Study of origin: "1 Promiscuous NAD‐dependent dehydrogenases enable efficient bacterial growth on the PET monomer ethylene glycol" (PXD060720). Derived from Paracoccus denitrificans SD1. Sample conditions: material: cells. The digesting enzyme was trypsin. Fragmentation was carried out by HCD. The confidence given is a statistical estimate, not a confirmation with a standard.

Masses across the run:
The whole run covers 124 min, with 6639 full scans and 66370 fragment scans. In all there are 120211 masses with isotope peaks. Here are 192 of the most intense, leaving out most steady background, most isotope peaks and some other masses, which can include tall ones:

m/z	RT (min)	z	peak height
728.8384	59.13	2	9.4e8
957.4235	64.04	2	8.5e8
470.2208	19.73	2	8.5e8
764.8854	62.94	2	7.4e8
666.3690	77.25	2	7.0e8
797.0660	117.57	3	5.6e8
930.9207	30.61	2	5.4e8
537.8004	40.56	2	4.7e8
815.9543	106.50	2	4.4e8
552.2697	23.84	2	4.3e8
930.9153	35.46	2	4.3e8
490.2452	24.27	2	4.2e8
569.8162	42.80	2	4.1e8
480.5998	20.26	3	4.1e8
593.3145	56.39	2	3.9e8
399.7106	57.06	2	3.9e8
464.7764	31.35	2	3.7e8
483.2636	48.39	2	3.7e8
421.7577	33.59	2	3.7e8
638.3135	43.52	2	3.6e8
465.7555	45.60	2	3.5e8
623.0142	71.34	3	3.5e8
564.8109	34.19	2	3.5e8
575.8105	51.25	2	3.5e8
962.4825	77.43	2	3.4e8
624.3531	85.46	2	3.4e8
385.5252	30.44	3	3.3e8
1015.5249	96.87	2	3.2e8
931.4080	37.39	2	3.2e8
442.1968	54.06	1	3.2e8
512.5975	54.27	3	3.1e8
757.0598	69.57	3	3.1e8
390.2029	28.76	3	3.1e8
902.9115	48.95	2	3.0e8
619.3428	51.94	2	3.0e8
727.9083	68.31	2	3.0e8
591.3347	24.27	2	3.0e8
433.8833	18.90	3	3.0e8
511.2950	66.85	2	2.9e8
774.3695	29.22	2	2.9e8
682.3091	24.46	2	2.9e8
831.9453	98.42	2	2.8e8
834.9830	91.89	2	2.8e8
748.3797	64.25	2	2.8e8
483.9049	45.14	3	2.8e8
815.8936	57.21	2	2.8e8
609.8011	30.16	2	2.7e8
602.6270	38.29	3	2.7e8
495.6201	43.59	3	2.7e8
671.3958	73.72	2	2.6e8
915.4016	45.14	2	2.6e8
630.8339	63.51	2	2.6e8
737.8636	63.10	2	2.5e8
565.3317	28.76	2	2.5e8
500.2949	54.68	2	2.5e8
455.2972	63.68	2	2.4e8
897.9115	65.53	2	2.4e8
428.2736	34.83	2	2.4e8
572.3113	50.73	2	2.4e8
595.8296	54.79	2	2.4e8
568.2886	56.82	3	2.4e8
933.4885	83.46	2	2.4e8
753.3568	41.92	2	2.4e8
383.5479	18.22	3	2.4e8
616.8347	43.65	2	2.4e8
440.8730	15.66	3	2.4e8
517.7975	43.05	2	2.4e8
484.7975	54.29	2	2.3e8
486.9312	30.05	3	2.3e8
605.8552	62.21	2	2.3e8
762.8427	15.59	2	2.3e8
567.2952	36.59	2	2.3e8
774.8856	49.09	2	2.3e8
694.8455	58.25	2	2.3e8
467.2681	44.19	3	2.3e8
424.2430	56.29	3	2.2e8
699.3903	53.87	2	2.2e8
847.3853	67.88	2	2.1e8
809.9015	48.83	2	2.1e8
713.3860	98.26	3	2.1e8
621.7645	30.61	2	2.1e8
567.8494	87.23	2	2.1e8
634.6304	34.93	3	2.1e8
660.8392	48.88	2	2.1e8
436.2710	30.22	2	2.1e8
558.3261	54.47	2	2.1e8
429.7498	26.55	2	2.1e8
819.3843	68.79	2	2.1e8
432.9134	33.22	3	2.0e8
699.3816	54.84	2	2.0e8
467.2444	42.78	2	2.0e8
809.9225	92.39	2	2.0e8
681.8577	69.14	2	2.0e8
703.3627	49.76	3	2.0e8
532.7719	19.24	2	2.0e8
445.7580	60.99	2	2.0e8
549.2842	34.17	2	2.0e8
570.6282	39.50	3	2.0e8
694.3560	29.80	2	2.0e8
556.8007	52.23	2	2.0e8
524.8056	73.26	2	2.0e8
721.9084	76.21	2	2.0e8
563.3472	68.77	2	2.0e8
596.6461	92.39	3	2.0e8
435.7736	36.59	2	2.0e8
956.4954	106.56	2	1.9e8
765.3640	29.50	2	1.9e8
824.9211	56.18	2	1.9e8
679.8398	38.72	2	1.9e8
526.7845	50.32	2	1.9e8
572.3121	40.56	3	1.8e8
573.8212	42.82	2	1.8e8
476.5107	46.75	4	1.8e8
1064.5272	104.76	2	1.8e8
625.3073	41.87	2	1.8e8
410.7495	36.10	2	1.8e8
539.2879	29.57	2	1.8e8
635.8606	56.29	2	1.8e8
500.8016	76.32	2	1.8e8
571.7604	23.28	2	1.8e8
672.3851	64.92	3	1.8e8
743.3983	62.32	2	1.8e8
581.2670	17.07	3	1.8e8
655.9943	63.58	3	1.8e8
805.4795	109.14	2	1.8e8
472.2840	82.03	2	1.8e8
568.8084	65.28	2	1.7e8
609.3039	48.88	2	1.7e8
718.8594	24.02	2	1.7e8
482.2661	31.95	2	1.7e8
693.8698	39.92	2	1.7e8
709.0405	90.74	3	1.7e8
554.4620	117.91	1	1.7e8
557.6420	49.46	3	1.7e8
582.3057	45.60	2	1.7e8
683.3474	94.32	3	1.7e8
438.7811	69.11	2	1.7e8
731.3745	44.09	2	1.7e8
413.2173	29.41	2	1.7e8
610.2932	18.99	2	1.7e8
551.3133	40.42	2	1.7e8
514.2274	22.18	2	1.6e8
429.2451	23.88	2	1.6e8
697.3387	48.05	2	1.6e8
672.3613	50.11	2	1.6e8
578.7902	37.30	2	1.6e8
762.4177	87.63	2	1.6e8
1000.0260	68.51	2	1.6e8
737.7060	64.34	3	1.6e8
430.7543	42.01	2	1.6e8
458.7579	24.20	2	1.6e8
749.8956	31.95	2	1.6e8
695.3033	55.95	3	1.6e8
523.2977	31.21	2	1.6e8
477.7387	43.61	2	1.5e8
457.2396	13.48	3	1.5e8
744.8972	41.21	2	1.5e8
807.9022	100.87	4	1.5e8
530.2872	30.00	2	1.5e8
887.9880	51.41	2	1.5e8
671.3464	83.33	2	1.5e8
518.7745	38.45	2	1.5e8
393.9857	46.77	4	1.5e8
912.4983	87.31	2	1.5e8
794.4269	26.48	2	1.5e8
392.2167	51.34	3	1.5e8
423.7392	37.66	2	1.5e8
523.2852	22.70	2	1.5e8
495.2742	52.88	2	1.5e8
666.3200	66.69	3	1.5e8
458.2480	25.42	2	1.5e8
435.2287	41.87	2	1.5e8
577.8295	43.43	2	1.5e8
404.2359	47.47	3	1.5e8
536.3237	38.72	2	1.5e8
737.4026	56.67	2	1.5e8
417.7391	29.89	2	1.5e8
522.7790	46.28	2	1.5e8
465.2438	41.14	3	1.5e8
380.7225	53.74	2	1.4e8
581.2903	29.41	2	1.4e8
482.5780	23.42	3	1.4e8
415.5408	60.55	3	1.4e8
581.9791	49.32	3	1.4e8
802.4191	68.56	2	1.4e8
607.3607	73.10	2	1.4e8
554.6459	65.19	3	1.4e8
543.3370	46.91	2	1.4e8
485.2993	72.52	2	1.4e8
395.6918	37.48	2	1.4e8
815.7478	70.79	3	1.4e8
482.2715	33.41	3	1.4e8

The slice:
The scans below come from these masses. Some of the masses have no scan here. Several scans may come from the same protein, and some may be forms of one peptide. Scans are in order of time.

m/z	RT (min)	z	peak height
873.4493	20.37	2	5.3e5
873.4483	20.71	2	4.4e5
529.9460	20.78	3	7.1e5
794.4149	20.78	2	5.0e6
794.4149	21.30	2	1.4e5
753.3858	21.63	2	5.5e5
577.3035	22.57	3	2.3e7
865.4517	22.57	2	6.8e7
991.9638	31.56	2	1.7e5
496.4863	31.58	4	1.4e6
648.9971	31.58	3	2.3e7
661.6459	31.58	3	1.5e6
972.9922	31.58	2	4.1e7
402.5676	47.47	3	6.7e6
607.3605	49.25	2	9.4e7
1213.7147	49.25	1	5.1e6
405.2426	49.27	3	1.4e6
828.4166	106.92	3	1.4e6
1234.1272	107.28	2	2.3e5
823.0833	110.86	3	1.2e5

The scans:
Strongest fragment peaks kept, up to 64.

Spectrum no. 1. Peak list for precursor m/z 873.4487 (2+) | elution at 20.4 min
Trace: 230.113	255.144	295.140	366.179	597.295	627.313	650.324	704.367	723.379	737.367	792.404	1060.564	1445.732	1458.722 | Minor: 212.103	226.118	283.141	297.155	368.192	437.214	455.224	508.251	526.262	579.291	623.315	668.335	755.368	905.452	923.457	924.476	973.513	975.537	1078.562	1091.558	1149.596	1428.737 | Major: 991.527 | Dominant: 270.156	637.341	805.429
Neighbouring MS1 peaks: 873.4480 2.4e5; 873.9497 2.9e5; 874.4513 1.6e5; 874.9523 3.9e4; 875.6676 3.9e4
Peak identities: y10 = 991.527; y11 +S = 1078.562; y12 +A = 1149.596; y15 +PQA = 1445.732; y15^2+ = 723.379; b3 +AAS = 230.113; b6 +APQ = 526.262; b7 +A = 597.295; b8 +A = 668.335; b9 +S = 755.368; b11 +PA = 923.457; b13 +PA = 1091.558; y2-NH3 = 255.144; y11-H2O = 1060.564; y15-NH3 = 1428.737; b3-H2O = 212.103; b4-H2O = 283.141; b6-H2O = 508.251; b7-H2O = 579.291; b8-H2O = 650.324; b11-H2O = 905.452; APQ internal = 297.155; APQA internal = 368.192; PQAAS internal = 455.224
ID: AASAPQAASPAPAP(ox)AQAPR
Conf.: 40%
Other possibilities: AASAPQAASPAP(ox)APAQAPR 20%; AASAPQAASPAPAPAQAP(ox)R 10%; none of these 30%
Too few site-determining ions to place the modification firmly.
Source protein: Dihydrolipoyllysine-residue succinyltransferase component of 2-oxoglutarate dehydrogenase complex (Pden_0554, A1AZH2), if the peptide is right

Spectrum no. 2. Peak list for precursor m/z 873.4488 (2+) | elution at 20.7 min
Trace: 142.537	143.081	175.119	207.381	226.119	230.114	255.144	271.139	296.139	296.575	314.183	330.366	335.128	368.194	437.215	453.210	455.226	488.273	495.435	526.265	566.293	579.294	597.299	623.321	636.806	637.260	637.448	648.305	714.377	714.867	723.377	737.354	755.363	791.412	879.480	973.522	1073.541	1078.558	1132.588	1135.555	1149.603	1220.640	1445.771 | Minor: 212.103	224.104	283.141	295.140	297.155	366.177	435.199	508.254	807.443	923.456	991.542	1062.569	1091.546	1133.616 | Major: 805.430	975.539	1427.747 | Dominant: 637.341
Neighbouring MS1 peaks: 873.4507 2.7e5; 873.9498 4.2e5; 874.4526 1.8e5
Peak identities: y1 +R = 175.119; y10 = 991.542; y11 +S = 1078.558; y12 +A = 1149.603; y13 +A = 1220.640; y15^2+ +PQ = 723.377; b2 +AA = 143.081; b3 +S = 230.114; b6 +APQ = 526.265; b7 +A = 597.299; b9 +AS = 755.363; b11 +PA = 923.456; b13 +PA = 1091.546; y2-NH3 = 271.139; y12-NH3 = 1132.588; y12-H2O^2+ = 566.293; y15-H2O = 1427.747; y15-H2O^2+ = 714.377; y15-NH3^2+ = 714.867; b3-H2O = 212.103; b4-H2O = 283.141; b6-H2O = 508.254; b7-H2O = 579.294; b9-H2O = 737.354; b13-H2O = 1073.541; APQ internal = 297.155; APQA internal = 368.194; PQAAS internal = 455.226
ID: AASAPQAASPAPAPAQAP(ox)R
Conf.: 30%
Other possibilities: AASAPQAASPAPAP(ox)AQAPR 30%; AASAPQAASP(ox)APAPAQAPR 10%; none of these 30%
Too few site-determining ions to place the modification firmly.
Source protein: Dihydrolipoyllysine-residue succinyltransferase component of 2-oxoglutarate dehydrogenase complex (Pden_0554, A1AZH2), if the peptide is right

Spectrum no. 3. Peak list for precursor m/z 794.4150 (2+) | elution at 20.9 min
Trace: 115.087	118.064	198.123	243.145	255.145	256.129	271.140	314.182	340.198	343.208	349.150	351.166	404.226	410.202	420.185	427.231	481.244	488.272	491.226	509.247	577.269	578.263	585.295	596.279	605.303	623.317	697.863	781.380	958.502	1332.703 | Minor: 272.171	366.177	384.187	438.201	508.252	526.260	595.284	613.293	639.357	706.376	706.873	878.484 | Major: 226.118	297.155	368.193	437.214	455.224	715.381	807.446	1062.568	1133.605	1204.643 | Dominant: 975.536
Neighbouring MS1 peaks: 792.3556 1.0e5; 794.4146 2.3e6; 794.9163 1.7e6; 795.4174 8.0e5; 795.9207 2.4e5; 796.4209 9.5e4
Peak identities: y2 +PR = 272.171; y3 +A = 343.208; y6 +PAQ = 639.357; y8 +PA = 807.446; y8^2+ = 404.226; y9 +A = 878.484; y10 +P = 975.536; y10^2+ = 488.272; y11 +S = 1062.568; y12 +A = 1133.605; y13 +A = 1204.643; y14 +Q = 1332.703; y15^2+ +P = 715.381; b3 +SAP = 256.129; b4 +Q = 384.187; b5 +A = 455.224; b6 +A = 526.260; b7 +S = 613.293; b9 +PA = 781.380; y2-NH3 = 255.145; y10-NH3 = 958.502; y15-H2O^2+ = 706.376; y15-NH3^2+ = 706.873; b4-H2O = 366.177; b5-H2O = 437.214; b5-NH3 = 438.201; b6-H2O = 508.252; b7-H2O = 595.284; a5 = 427.231; a7 = 585.295; PQ-CO internal = 198.123; PQ internal = 226.118; QAA internal = 271.140; APQ internal = 297.155; APQA internal = 368.193
ID: SAPQAASPAPAPAQAPR
Conf.: 99%
Source protein: Dihydrolipoyllysine-residue succinyltransferase component of 2-oxoglutarate dehydrogenase complex (Pden_0554, A1AZH2)

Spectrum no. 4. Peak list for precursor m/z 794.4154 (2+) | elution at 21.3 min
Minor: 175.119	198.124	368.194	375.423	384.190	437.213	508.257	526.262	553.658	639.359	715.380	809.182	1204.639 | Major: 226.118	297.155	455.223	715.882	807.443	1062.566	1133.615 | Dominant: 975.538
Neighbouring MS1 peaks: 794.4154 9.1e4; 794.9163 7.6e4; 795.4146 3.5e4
Same precursor as scan 3 and at about the same time. Shared peaks include that scan's b6, y6, y8, y10, y11, y12, y13 and y15^2+.
Peak identities: y1 +R = 175.119; y6 = 639.359; y8 +PA = 807.443; y10 +PA = 975.538; y11 +S = 1062.566; y12 +A = 1133.615; y13 +A = 1204.639; y15^2+ +PQ = 715.380; b4 = 384.190; b5 +A = 455.223; b6 +A = 526.262; b5-H2O = 437.213; b6-H2O = 508.257; PQ-CO internal = 198.124; PQ internal = 226.118; APQ internal = 297.155; APQA internal = 368.194
ID: SAPQAASPAPAPAQAPR
Conf.: 99%
Source protein: Dihydrolipoyllysine-residue succinyltransferase component of 2-oxoglutarate dehydrogenase complex (Pden_0554, A1AZH2)

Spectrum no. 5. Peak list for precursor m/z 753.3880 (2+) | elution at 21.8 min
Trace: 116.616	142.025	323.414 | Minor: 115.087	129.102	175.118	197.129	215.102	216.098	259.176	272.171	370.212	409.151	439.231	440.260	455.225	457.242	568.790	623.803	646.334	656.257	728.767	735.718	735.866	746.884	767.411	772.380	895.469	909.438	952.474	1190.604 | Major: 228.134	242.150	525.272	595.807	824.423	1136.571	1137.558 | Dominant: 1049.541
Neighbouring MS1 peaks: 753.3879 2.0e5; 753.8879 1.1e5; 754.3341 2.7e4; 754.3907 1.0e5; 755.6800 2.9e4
Peak identities: y1 +R = 175.118; y2 +P = 272.171; y4 +PA = 440.260; y7 +PET = 767.411; y8 +G = 824.423; y9 +A = 895.469; y10 +G = 952.474; y11 +P = 1049.541; y11^2+ = 525.272; y12 +S = 1136.571; y12^2+ = 568.790; b3 +AAV = 242.150; b4 +Q = 370.212; b5 +S = 457.242; y13-H2O^2+ = 623.803; b5-H2O = 439.231; a2 = 115.087; QS internal = 216.098; VQ internal = 228.134
ID: AAVQSPGAGPETPAPR
Conf.: 99%
Source protein: Dihydrolipoyllysine-residue succinyltransferase component of 2-oxoglutarate dehydrogenase complex (Pden_0554, A1AZH2)

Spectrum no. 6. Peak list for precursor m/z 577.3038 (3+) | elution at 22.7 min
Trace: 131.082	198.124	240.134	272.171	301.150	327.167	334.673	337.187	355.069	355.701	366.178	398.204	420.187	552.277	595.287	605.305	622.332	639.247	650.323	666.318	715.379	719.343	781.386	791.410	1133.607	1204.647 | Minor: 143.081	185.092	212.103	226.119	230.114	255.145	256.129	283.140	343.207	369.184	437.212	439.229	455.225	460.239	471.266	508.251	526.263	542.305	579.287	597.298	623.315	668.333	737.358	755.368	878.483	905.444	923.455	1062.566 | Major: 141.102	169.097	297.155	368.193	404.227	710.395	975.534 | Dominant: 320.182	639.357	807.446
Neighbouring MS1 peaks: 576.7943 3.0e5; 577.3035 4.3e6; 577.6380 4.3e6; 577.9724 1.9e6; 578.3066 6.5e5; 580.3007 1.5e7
Against scan 4, this peptide measures about 142.07 Da heavier. The peaks in common include scan 4's y6, y8, y10, y11, y12, y13 and y15^2+. Shifted by that mass: that scan's b4 to 526.263 (b6 here), b5 to 597.298 (b7 here), b6 to 668.333 (b8 here).
Peak identities: y2 +PR = 272.171; y3 +A = 343.207; y4 +Q = 471.266; y5 +A = 542.305; y6 +P = 639.357; y6^2+ = 320.182; y7 +A = 710.395; y7^2+ = 355.701; y8 +P = 807.446; y8^2+ = 404.227; y9 +A = 878.483; y10 +P = 975.534; y11 +S = 1062.566; y12 +A = 1133.607; y13 +A = 1204.647; y15^2+ +PQ = 715.379; b2 +AA = 143.081; b3 +S = 230.114; b4 +A = 301.150; b5 +P = 398.204; b6 +Q = 526.263; b7 +A = 597.298; b8 +A = 668.333; b9 +S = 755.368; b11 +PA = 923.455; y2-NH3 = 255.145; y6-NH3 = 622.332; b3-H2O = 212.103; b4-H2O = 283.140; b6-H2O = 508.251; b7-H2O = 579.287; b8-H2O = 650.323; b9-H2O = 737.358; b11-H2O = 905.444; AP-CO internal = 141.102; AP internal = 169.097; SP internal = 185.092; PQ-CO internal = 198.124; PQ internal = 226.119; APA internal = 240.134; SAP internal = 256.129; APQ internal = 297.155; ASAP internal = 327.167; PAPA internal = 337.187; APQA internal = 368.193; PQAAS internal = 455.225; PQAASP internal = 552.277
ID: AASAPQAASPAPAPAQAPR
Conf.: 99%
Source protein: Dihydrolipoyllysine-residue succinyltransferase component of 2-oxoglutarate dehydrogenase complex (Pden_0554, A1AZH2)

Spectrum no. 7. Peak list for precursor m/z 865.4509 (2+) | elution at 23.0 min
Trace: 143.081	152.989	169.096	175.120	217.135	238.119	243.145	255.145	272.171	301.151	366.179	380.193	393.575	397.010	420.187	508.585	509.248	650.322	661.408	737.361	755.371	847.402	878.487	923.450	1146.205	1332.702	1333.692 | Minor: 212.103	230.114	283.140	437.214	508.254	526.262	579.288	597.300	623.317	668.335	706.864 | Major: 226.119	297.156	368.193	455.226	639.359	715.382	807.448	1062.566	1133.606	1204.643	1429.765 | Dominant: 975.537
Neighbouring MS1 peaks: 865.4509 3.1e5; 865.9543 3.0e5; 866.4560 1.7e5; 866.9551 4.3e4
Same neutral mass as scan 6, at another charge and at about the same time. The peaks in common include scan 6's y6, y8, y9, y10, y11, y12, y13 and y15^2+.
Peak identities: y1 +R = 175.120; y2 +P = 272.171; y6 = 639.359; y8 +PA = 807.448; y9 +A = 878.487; y10 +P = 975.537; y11 +S = 1062.566; y12 +A = 1133.606; y13 +A = 1204.643; y14 +Q = 1332.702; y15 +P = 1429.765; y15^2+ = 715.382; b2 +AA = 143.081; b3 +S = 230.114; b4 +A = 301.151; b6 +PQ = 526.262; b7 +A = 597.300; b8 +A = 668.335; b9 +S = 755.371; b11 +PA = 923.450; y2-NH3 = 255.145; y15-NH3^2+ = 706.864; b3-H2O = 212.103; b4-H2O = 283.140; b5-H2O = 380.193; b6-H2O = 508.254; b7-H2O = 579.288; b8-H2O = 650.322; b9-H2O = 737.361; AP internal = 169.096; PQ internal = 226.119; APQ internal = 297.156; APQA internal = 368.193; PQAAS internal = 455.226
ID: AASAPQAASPAPAPAQAPR
Conf.: 99%
Source protein: Dihydrolipoyllysine-residue succinyltransferase component of 2-oxoglutarate dehydrogenase complex (Pden_0554, A1AZH2)

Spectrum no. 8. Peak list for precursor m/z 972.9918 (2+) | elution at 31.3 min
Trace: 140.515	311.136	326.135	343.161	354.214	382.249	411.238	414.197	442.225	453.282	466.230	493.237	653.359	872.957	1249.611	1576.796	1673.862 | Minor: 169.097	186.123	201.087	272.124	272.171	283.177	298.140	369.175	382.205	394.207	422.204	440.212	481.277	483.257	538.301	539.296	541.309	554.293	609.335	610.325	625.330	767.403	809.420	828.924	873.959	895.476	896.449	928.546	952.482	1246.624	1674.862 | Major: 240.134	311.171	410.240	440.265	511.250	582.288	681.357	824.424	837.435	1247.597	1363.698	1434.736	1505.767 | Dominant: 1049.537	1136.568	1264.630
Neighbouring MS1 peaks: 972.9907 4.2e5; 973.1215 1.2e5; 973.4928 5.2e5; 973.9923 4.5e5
Against scan 5, this peptide measures about 439.21 Da heavier. Recurring here: that scan's y2, y4, y7, y8, y10, y11 and y12. Shifted by that mass: scan 5's b3 to 681.357 (b8 here), b4 to 809.420 (b9 here), b5 to 896.449 (b10 here).
Peak identities: y2 +PR = 272.171; y4 +PA = 440.265; y5 +T = 541.309; y7 +PE = 767.403; y8 +G = 824.424; y10 +GA = 952.482; y11 +P = 1049.537; y12 +S = 1136.568; y13 +Q = 1264.630; y14 +V = 1363.698; y15 +A = 1434.736; y16 +A = 1505.767; y17 +A = 1576.796; y18 +P = 1673.862; y18^2+ = 837.435; y19^2+ +A = 872.957; b2 +AE = 201.087; b3 +A = 272.124; b4 +P = 369.175; b5 +A = 440.212; b6 +A = 511.250; b7 +A = 582.288; b8 +V = 681.357; b9 +Q = 809.420; b10 +S = 896.449; y13-H2O = 1246.624; y13-NH3 = 1247.597; y18-NH3^2+ = 828.924; b5-H2O = 422.204; b6-H2O = 493.237; a6 = 483.257; a7 = 554.293; a8 = 653.359; AP internal = 169.097; APA internal = 240.134; EAP internal = 298.140; APAA internal = 311.171; PAAAV internal = 410.240; PAAAVQ internal = 538.301
ID: AEAPAAAVQSPGAGPETPAPR
Conf.: 99%
Source protein: Dihydrolipoyllysine-residue succinyltransferase component of 2-oxoglutarate dehydrogenase complex (Pden_0554, A1AZH2)

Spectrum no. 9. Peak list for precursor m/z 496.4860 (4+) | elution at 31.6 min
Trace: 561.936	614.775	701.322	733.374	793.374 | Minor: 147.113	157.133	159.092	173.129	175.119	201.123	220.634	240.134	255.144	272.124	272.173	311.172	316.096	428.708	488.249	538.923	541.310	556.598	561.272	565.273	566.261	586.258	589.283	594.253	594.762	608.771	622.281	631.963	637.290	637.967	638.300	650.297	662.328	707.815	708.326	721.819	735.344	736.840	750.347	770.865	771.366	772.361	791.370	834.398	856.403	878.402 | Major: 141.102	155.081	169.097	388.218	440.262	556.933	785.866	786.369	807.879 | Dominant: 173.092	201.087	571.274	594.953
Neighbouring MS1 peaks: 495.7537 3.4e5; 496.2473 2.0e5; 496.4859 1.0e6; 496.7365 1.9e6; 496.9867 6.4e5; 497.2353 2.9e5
Against scan 8, this peptide measures about 37.95 Da heavier. Recurring here: scan 8's b2, b3, y2, y4 and y5. Shifted by that mass, divided by the ion's charge: that scan's y18^2+ to 856.403.
Peak identities: y1 +R = 175.119; y2 +P = 272.173; y4 +PA = 440.262; y4^2+ = 220.634; y5 +T = 541.310; y14^2+ = 701.322; y15^2+ +A = 736.840; y16^2+ +A = 772.361; y17^2+ +A = 807.879; y18^2+ +P = 856.403; y18^4+ = 428.708; b2 +AE = 201.087; b3 +A = 272.124; y2-NH3 = 255.144; a2 = 173.092; APA internal = 240.134; APAA internal = 311.172
ID: AEAPAAAVQSPGAGPETPAPR plus a calcium ion in place of two protons (+37.947 Da), site not determined
Conf.: 90%
Source protein: Dihydrolipoyllysine-residue succinyltransferase component of 2-oxoglutarate dehydrogenase complex (Pden_0554, A1AZH2)

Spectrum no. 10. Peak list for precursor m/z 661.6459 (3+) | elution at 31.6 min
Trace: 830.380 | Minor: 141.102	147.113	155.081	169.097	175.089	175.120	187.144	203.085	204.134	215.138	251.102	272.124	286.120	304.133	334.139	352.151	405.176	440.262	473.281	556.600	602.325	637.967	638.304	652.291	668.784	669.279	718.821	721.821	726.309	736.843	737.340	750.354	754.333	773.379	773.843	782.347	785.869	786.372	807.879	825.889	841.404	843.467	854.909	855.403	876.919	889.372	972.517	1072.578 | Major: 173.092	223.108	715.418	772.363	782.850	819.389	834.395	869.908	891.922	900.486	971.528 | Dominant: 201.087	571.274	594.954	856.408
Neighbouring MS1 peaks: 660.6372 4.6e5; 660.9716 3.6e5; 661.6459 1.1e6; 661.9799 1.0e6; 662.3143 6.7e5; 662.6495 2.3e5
Peak identities: y1 +R = 175.120; y4 +PAP = 440.262; y15^2+ = 736.843; y16^2+ +A = 772.363; y17^2+ +A = 807.879; y18^2+ +P = 856.408; y18^3+ = 571.274; y19^2+ +A = 891.922; y19^3+ = 594.954; y20^3+ +E = 637.967; b2 +AE = 201.087; b3 +A = 272.124; a2 = 173.092; y20^3+ M+1 = 638.304; y15^2+ M+1 = 737.340
ID: AEAPAAAVQSPGAGPETPAPR with a calcium ion in place of two protons (+37.947 Da) (unlocalised)
Conf.: 40%
Other possibilities: none of these 60%
Source protein: Dihydrolipoyllysine-residue succinyltransferase component of 2-oxoglutarate dehydrogenase complex (Pden_0554, A1AZH2), if the peptide is right

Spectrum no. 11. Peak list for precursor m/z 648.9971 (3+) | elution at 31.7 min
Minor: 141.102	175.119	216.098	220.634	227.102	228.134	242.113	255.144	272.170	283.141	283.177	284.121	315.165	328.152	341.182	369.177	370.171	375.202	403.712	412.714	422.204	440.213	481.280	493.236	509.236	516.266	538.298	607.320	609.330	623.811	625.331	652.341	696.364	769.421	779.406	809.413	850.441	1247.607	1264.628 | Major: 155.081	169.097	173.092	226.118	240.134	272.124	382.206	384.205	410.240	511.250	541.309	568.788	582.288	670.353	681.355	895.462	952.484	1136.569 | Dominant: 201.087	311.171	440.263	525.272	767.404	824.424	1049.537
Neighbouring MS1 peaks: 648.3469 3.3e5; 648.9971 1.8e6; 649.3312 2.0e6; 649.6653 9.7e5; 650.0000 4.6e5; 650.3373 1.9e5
The same neutral mass as scan 8, at another charge and at about the same time. The peaks in common include scan 8's y4, y5, y7, y8, y10, y11, y12 and y13.
Peak identities: y1 +R = 175.119; y2 +P = 272.170; y4 +PA = 440.263; y4^2+ = 220.634; y5 +T = 541.309; y6 +E = 670.353; y7 +P = 767.404; y7^2+ = 384.205; y8 +G = 824.424; y8^2+ = 412.714; y9 +A = 895.462; y10 +G = 952.484; y11 +P = 1049.537; y11^2+ = 525.272; y12 +S = 1136.569; y12^2+ = 568.788; y13 +Q = 1264.628; b2 +AE = 201.087; b3 +A = 272.124; b4 +P = 369.177; b5 +A = 440.213; b6 +A = 511.250; b7 +A = 582.288; b8 +V = 681.355; b9 +Q = 809.413; y2-NH3 = 255.144; y6-H2O = 652.341; y7-H2O^2+ = 375.202; y8-H2O^2+ = 403.712; y11-H2O^2+ = 516.266; y13-NH3 = 1247.607; y13-H2O^2+ = 623.811; b5-H2O = 422.204; b6-H2O = 493.236; a2 = 173.092; a4 = 341.182; AP-CO internal = 141.102; PG internal = 155.081; AP internal = 169.097; QS internal = 216.098; PGA internal = 226.118; PE internal = 227.102; VQ internal = 228.134; APA internal = 240.134; SPG internal = 242.113; PGAG internal = 283.141; APAA internal = 311.171; VQS internal = 315.165; PET internal = 328.152; QSPG internal = 370.171; PAAAV internal = 410.240; PGAGPE internal = 509.236; PAAAVQ internal = 538.298
ID: AEAPAAAVQSPGAGPETPAPR
Conf.: 99%
Source protein: Dihydrolipoyllysine-residue succinyltransferase component of 2-oxoglutarate dehydrogenase complex (Pden_0554, A1AZH2)

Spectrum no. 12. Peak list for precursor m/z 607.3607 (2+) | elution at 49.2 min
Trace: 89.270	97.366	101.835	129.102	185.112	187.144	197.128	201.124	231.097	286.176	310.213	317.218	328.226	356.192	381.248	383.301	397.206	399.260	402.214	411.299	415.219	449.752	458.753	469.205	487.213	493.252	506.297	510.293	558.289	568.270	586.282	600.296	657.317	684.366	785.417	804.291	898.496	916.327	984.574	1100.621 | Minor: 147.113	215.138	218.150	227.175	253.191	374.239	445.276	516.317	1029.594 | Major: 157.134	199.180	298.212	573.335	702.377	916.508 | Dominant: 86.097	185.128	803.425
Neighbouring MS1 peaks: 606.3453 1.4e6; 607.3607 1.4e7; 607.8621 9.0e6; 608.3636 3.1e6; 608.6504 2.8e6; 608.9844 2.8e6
Peak identities: y1 +K = 147.113; y2 +A = 218.150; y3 +V = 317.218; y4 +G = 374.239; y5 +A = 445.276; y6 +A = 516.317; y7 +G = 573.335; y8 +E = 702.377; y9 +T = 803.425; y9^2+ = 402.214; y10 +I = 916.508; y11 +I = 1029.594; y12 +A = 1100.621; b2 +LA = 185.128; b3 +I = 298.212; b4 +I = 411.299; y1-H2O = 129.102; y2-NH3 = 201.124; y8-H2O = 684.366; y9-H2O = 785.417; y10-H2O = 898.496; y10-H2O^2+ = 449.752; y11-H2O^2+ = 506.297; a2 = 157.134; a4 = 383.301; IT-CO internal = 187.144; IT-H2O internal = 197.128; II-CO internal = 199.180; IT internal = 215.138; II internal = 227.175; TE internal = 231.097; AIIT internal = 399.260; imm. L/I = 86.097
ID: LAIITEGAAGVAK
Conf.: 99%
Source protein: Dihydrolipoyllysine-residue succinyltransferase component of 2-oxoglutarate dehydrogenase complex (Pden_0554, A1AZH2)

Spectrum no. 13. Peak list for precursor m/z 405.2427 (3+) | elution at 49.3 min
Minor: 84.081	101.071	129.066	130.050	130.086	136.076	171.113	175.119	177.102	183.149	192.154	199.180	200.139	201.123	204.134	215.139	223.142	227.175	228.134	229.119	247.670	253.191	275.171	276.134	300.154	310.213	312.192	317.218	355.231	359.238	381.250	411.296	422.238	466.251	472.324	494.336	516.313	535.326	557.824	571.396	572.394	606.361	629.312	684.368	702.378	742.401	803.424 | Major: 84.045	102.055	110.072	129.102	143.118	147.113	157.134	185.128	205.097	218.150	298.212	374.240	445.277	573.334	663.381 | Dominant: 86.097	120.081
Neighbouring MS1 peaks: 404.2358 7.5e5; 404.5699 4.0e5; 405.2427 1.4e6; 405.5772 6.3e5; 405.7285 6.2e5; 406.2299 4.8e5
Same neutral mass as scan 12, at another charge and at about the same time. Recurring here: scan 12's y2, y3, y4, y5, y6, y7, y8 and y9.
Peak identities: y1 +K = 147.113; y2 +A = 218.150; y3 +V = 317.218; y4 +G = 374.240; y5 +A = 445.277; y5^2+ = 223.142; y6 +A = 516.313; y7 +G = 573.334; y8 +E = 702.378; y9 +T = 803.424; b2 +LA = 185.128; b3 +I = 298.212; b4 +I = 411.296; y1-H2O = 129.102; y1-NH3 = 130.086; y2-H2O = 200.139; y2-NH3 = 201.123; y8-H2O = 684.368; b5-H2O = 494.336; a2 = 157.134; GA-CO internal = 101.071; GA internal = 129.066; VA-CO internal = 143.118; VA internal = 171.113; II-CO internal = 199.180; IT internal = 215.139; II internal = 227.175; AGV internal = 228.134; imm. E-H2O = 84.045; imm. K-NH3 = 84.081; imm. L/I = 86.097; imm. E = 102.055
ID: LAIITEGAAGVAK
Conf.: 99%
Source protein: Dihydrolipoyllysine-residue succinyltransferase component of 2-oxoglutarate dehydrogenase complex (Pden_0554, A1AZH2)
Likely co-fragmented peptide: FGALFAGK [z=2] - y2 = 204.134; b2 = 205.097; y3 = 275.171; b3 = 276.134; y4 = 422.238; y5 = 535.326; y6 = 606.361; y7 = 663.381

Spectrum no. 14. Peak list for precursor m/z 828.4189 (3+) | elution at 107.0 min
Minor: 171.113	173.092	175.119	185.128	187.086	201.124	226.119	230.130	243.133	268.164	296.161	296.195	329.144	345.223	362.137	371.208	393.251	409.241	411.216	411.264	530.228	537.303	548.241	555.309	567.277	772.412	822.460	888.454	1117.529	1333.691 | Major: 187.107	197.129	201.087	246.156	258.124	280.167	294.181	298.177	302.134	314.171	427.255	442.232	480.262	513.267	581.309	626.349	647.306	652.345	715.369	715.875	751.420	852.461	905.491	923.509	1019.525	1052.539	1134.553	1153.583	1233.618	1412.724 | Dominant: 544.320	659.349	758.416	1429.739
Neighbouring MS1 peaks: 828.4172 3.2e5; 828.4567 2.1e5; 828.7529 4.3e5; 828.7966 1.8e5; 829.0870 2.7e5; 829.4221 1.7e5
Peak identities: y2 +FK = 294.181; y3 +W = 480.262; y4 +T = 581.309; y5 +A = 652.345; y6 +V = 751.420; y7 +T = 852.461; y8 +A = 923.509; y9 +E = 1052.539; y10 +T = 1153.583; b2 +SV = 187.107; b3 +D = 302.134; b5 +VM(ox) = 548.241; b6 +V = 647.306; y8-H2O = 905.491; b5-H2O = 530.228; VPT-H2O internal = 280.167; VPT internal = 298.177; VDV internal = 314.171; DVM(ox) internal = 362.137
ID: SVDVM(ox)VPTLGESVTEATVATWFK
Conf.: 99%
Source protein: Dihydrolipoyllysine-residue succinyltransferase component of 2-oxoglutarate dehydrogenase complex (Pden_0554, A1AZH2)

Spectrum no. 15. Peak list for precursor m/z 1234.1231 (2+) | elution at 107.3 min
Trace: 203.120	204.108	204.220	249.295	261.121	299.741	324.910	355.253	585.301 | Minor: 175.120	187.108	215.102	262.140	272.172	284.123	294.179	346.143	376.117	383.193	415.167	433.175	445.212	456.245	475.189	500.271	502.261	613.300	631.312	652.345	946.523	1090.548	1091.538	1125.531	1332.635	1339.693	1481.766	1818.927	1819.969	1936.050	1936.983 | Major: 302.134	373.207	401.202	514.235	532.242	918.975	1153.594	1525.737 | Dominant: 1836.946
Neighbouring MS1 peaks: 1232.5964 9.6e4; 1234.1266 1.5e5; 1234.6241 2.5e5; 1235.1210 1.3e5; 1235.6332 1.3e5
Relative to scan 14, the neutral mass is about 16.00 Da lighter. Shared peaks include that scan's b2, b3, y2, y5 and y10. Shifted by that mass: that scan's b5 to 532.242, b6 to 631.312.
Peak identities: y2 +FK = 294.179; y5 +ATW = 652.345; y10 = 1153.594; y12 +SV = 1339.693; y14 +GE = 1525.737; y17 +PTL = 1836.946; y17^2+ = 918.975; b2 +SV = 187.108; b3 +D = 302.134; b4 +V = 401.202; b5 +M = 532.242; b6 +V = 631.312; y17-H2O = 1818.927; b3-H2O = 284.123; b4-H2O = 383.193; b5-H2O = 514.235; b6-H2O = 613.300; a4 = 373.207; VD internal = 215.102; DVM internal = 346.143; VDVM internal = 445.212
ID: SVDVMVPTLGESVTEATVATWFK
Conf.: 90%
Source protein: Dihydrolipoyllysine-residue succinyltransferase component of 2-oxoglutarate dehydrogenase complex (Pden_0554, A1AZH2)

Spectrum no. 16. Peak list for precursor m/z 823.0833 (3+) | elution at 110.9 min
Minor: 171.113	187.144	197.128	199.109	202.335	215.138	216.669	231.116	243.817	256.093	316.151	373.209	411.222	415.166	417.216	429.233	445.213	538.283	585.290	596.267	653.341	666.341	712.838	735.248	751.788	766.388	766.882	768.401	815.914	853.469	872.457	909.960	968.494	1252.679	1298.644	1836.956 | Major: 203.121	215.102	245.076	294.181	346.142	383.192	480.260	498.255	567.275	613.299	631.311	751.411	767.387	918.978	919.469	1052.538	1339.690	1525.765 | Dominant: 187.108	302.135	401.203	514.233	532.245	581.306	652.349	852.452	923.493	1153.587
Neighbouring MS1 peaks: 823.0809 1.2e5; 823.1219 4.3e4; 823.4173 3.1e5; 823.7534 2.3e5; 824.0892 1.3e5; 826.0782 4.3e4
The same neutral mass as scan 15, at another charge, but 4 min later. Recurring here: scan 15's b6, y2, y5, y10, y12, y14, y17 and y17^2+.
Peak identities: y2 +FK = 294.181; y3 +W = 480.260; y4 +T = 581.306; y5 +A = 652.349; y6 +V = 751.411; y7 +T = 852.452; y8 +A = 923.493; y9 +E = 1052.538; y10 +T = 1153.587; y11 +V = 1252.679; y12 +S = 1339.690; y14 +GE = 1525.765; y17 +PTL = 1836.956; y17^2+ = 918.978; y18^2+ +V = 968.494; b2 +SV = 187.108; b3 +D = 302.135; b4 +V = 401.203; b5 +M = 532.245; b6 +V = 631.311; y17-H2O^2+ = 909.960; b4-H2O = 383.192; b5-H2O = 514.233; b6-H2O = 613.299; a4 = 373.209; LG internal = 171.113; TL-CO internal = 187.144; VP internal = 197.128; PT internal = 199.109; VM-CO internal = 203.121; VD internal = 215.102; TL internal = 215.138; VM internal = 231.116; ESV internal = 316.151; DVM internal = 346.142; VDVM internal = 445.213; PTLGE internal = 498.255; PTLGES internal = 585.290
ID: SVDVMVPTLGESVTEATVATWFK
Conf.: 99%
Source protein: Dihydrolipoyllysine-residue succinyltransferase component of 2-oxoglutarate dehydrogenase complex (Pden_0554, A1AZH2)

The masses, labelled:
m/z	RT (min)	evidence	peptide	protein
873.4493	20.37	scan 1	AASAPQAASPAPAP(ox)AQAPR (only a guess)	Dihydrolipoyllysine-residue succinyltransferase component of 2-oxoglutarate dehydrogenase complex (A1AZH2), if the peptide is right
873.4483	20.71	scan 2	AASAPQAASPAPAPAQAP(ox)R (only a guess)	Dihydrolipoyllysine-residue succinyltransferase component of 2-oxoglutarate dehydrogenase complex (A1AZH2), if the peptide is right
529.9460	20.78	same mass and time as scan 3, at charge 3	SAPQAASPAPAPAQAPR	Dihydrolipoyllysine-residue succinyltransferase component of 2-oxoglutarate dehydrogenase complex (A1AZH2)
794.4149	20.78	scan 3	SAPQAASPAPAPAQAPR	Dihydrolipoyllysine-residue succinyltransferase component of 2-oxoglutarate dehydrogenase complex (A1AZH2)
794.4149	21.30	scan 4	SAPQAASPAPAPAQAPR	Dihydrolipoyllysine-residue succinyltransferase component of 2-oxoglutarate dehydrogenase complex (A1AZH2)
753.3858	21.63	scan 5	AAVQSPGAGPETPAPR	Dihydrolipoyllysine-residue succinyltransferase component of 2-oxoglutarate dehydrogenase complex (A1AZH2)
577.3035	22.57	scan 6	AASAPQAASPAPAPAQAPR	Dihydrolipoyllysine-residue succinyltransferase component of 2-oxoglutarate dehydrogenase complex (A1AZH2)
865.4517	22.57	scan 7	AASAPQAASPAPAPAQAPR	Dihydrolipoyllysine-residue succinyltransferase component of 2-oxoglutarate dehydrogenase complex (A1AZH2)
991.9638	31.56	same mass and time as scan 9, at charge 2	AEAPAAAVQSPGAGPETPAPR with a calcium ion in place of two protons (+37.947 Da); the site is not settled	Dihydrolipoyllysine-residue succinyltransferase component of 2-oxoglutarate dehydrogenase complex (A1AZH2)
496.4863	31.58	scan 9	AEAPAAAVQSPGAGPETPAPR with a calcium ion in place of two protons (+37.947 Da) (unlocalised)	Dihydrolipoyllysine-residue succinyltransferase component of 2-oxoglutarate dehydrogenase complex (A1AZH2)
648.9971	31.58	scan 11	AEAPAAAVQSPGAGPETPAPR	Dihydrolipoyllysine-residue succinyltransferase component of 2-oxoglutarate dehydrogenase complex (A1AZH2)
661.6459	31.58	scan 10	AEAPAAAVQSPGAGPETPAPR with a calcium ion in place of two protons (+37.947 Da); the site is not settled (only a guess)	Dihydrolipoyllysine-residue succinyltransferase component of 2-oxoglutarate dehydrogenase complex (A1AZH2), if the peptide is right
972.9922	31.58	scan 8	AEAPAAAVQSPGAGPETPAPR	Dihydrolipoyllysine-residue succinyltransferase component of 2-oxoglutarate dehydrogenase complex (A1AZH2)
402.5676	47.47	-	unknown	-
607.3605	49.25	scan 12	LAIITEGAAGVAK	Dihydrolipoyllysine-residue succinyltransferase component of 2-oxoglutarate dehydrogenase complex (A1AZH2)
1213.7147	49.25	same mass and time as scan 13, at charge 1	LAIITEGAAGVAK	Dihydrolipoyllysine-residue succinyltransferase component of 2-oxoglutarate dehydrogenase complex (A1AZH2)
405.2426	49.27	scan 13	LAIITEGAAGVAK	Dihydrolipoyllysine-residue succinyltransferase component of 2-oxoglutarate dehydrogenase complex (A1AZH2)
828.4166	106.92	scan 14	SVDVM(ox)VPTLGESVTEATVATWFK	Dihydrolipoyllysine-residue succinyltransferase component of 2-oxoglutarate dehydrogenase complex (A1AZH2)
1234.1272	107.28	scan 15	SVDVMVPTLGESVTEATVATWFK	Dihydrolipoyllysine-residue succinyltransferase component of 2-oxoglutarate dehydrogenase complex (A1AZH2)
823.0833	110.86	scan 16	SVDVMVPTLGESVTEATVATWFK	Dihydrolipoyllysine-residue succinyltransferase component of 2-oxoglutarate dehydrogenase complex (A1AZH2)

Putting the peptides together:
- Scans 3, 4, 5, 6, 7, 8, 9, 11, 12, 13, 14, 15 and 16: 6 peptides of Dihydrolipoyllysine-residue succinyltransferase component of 2-oxoglutarate dehydrogenase complex (Pden_0554, A1AZH2). These scans cover residues 108-130, 179-212 and 252-270 of its 510 residues. Scans 1, 2 and 10 may belong here too.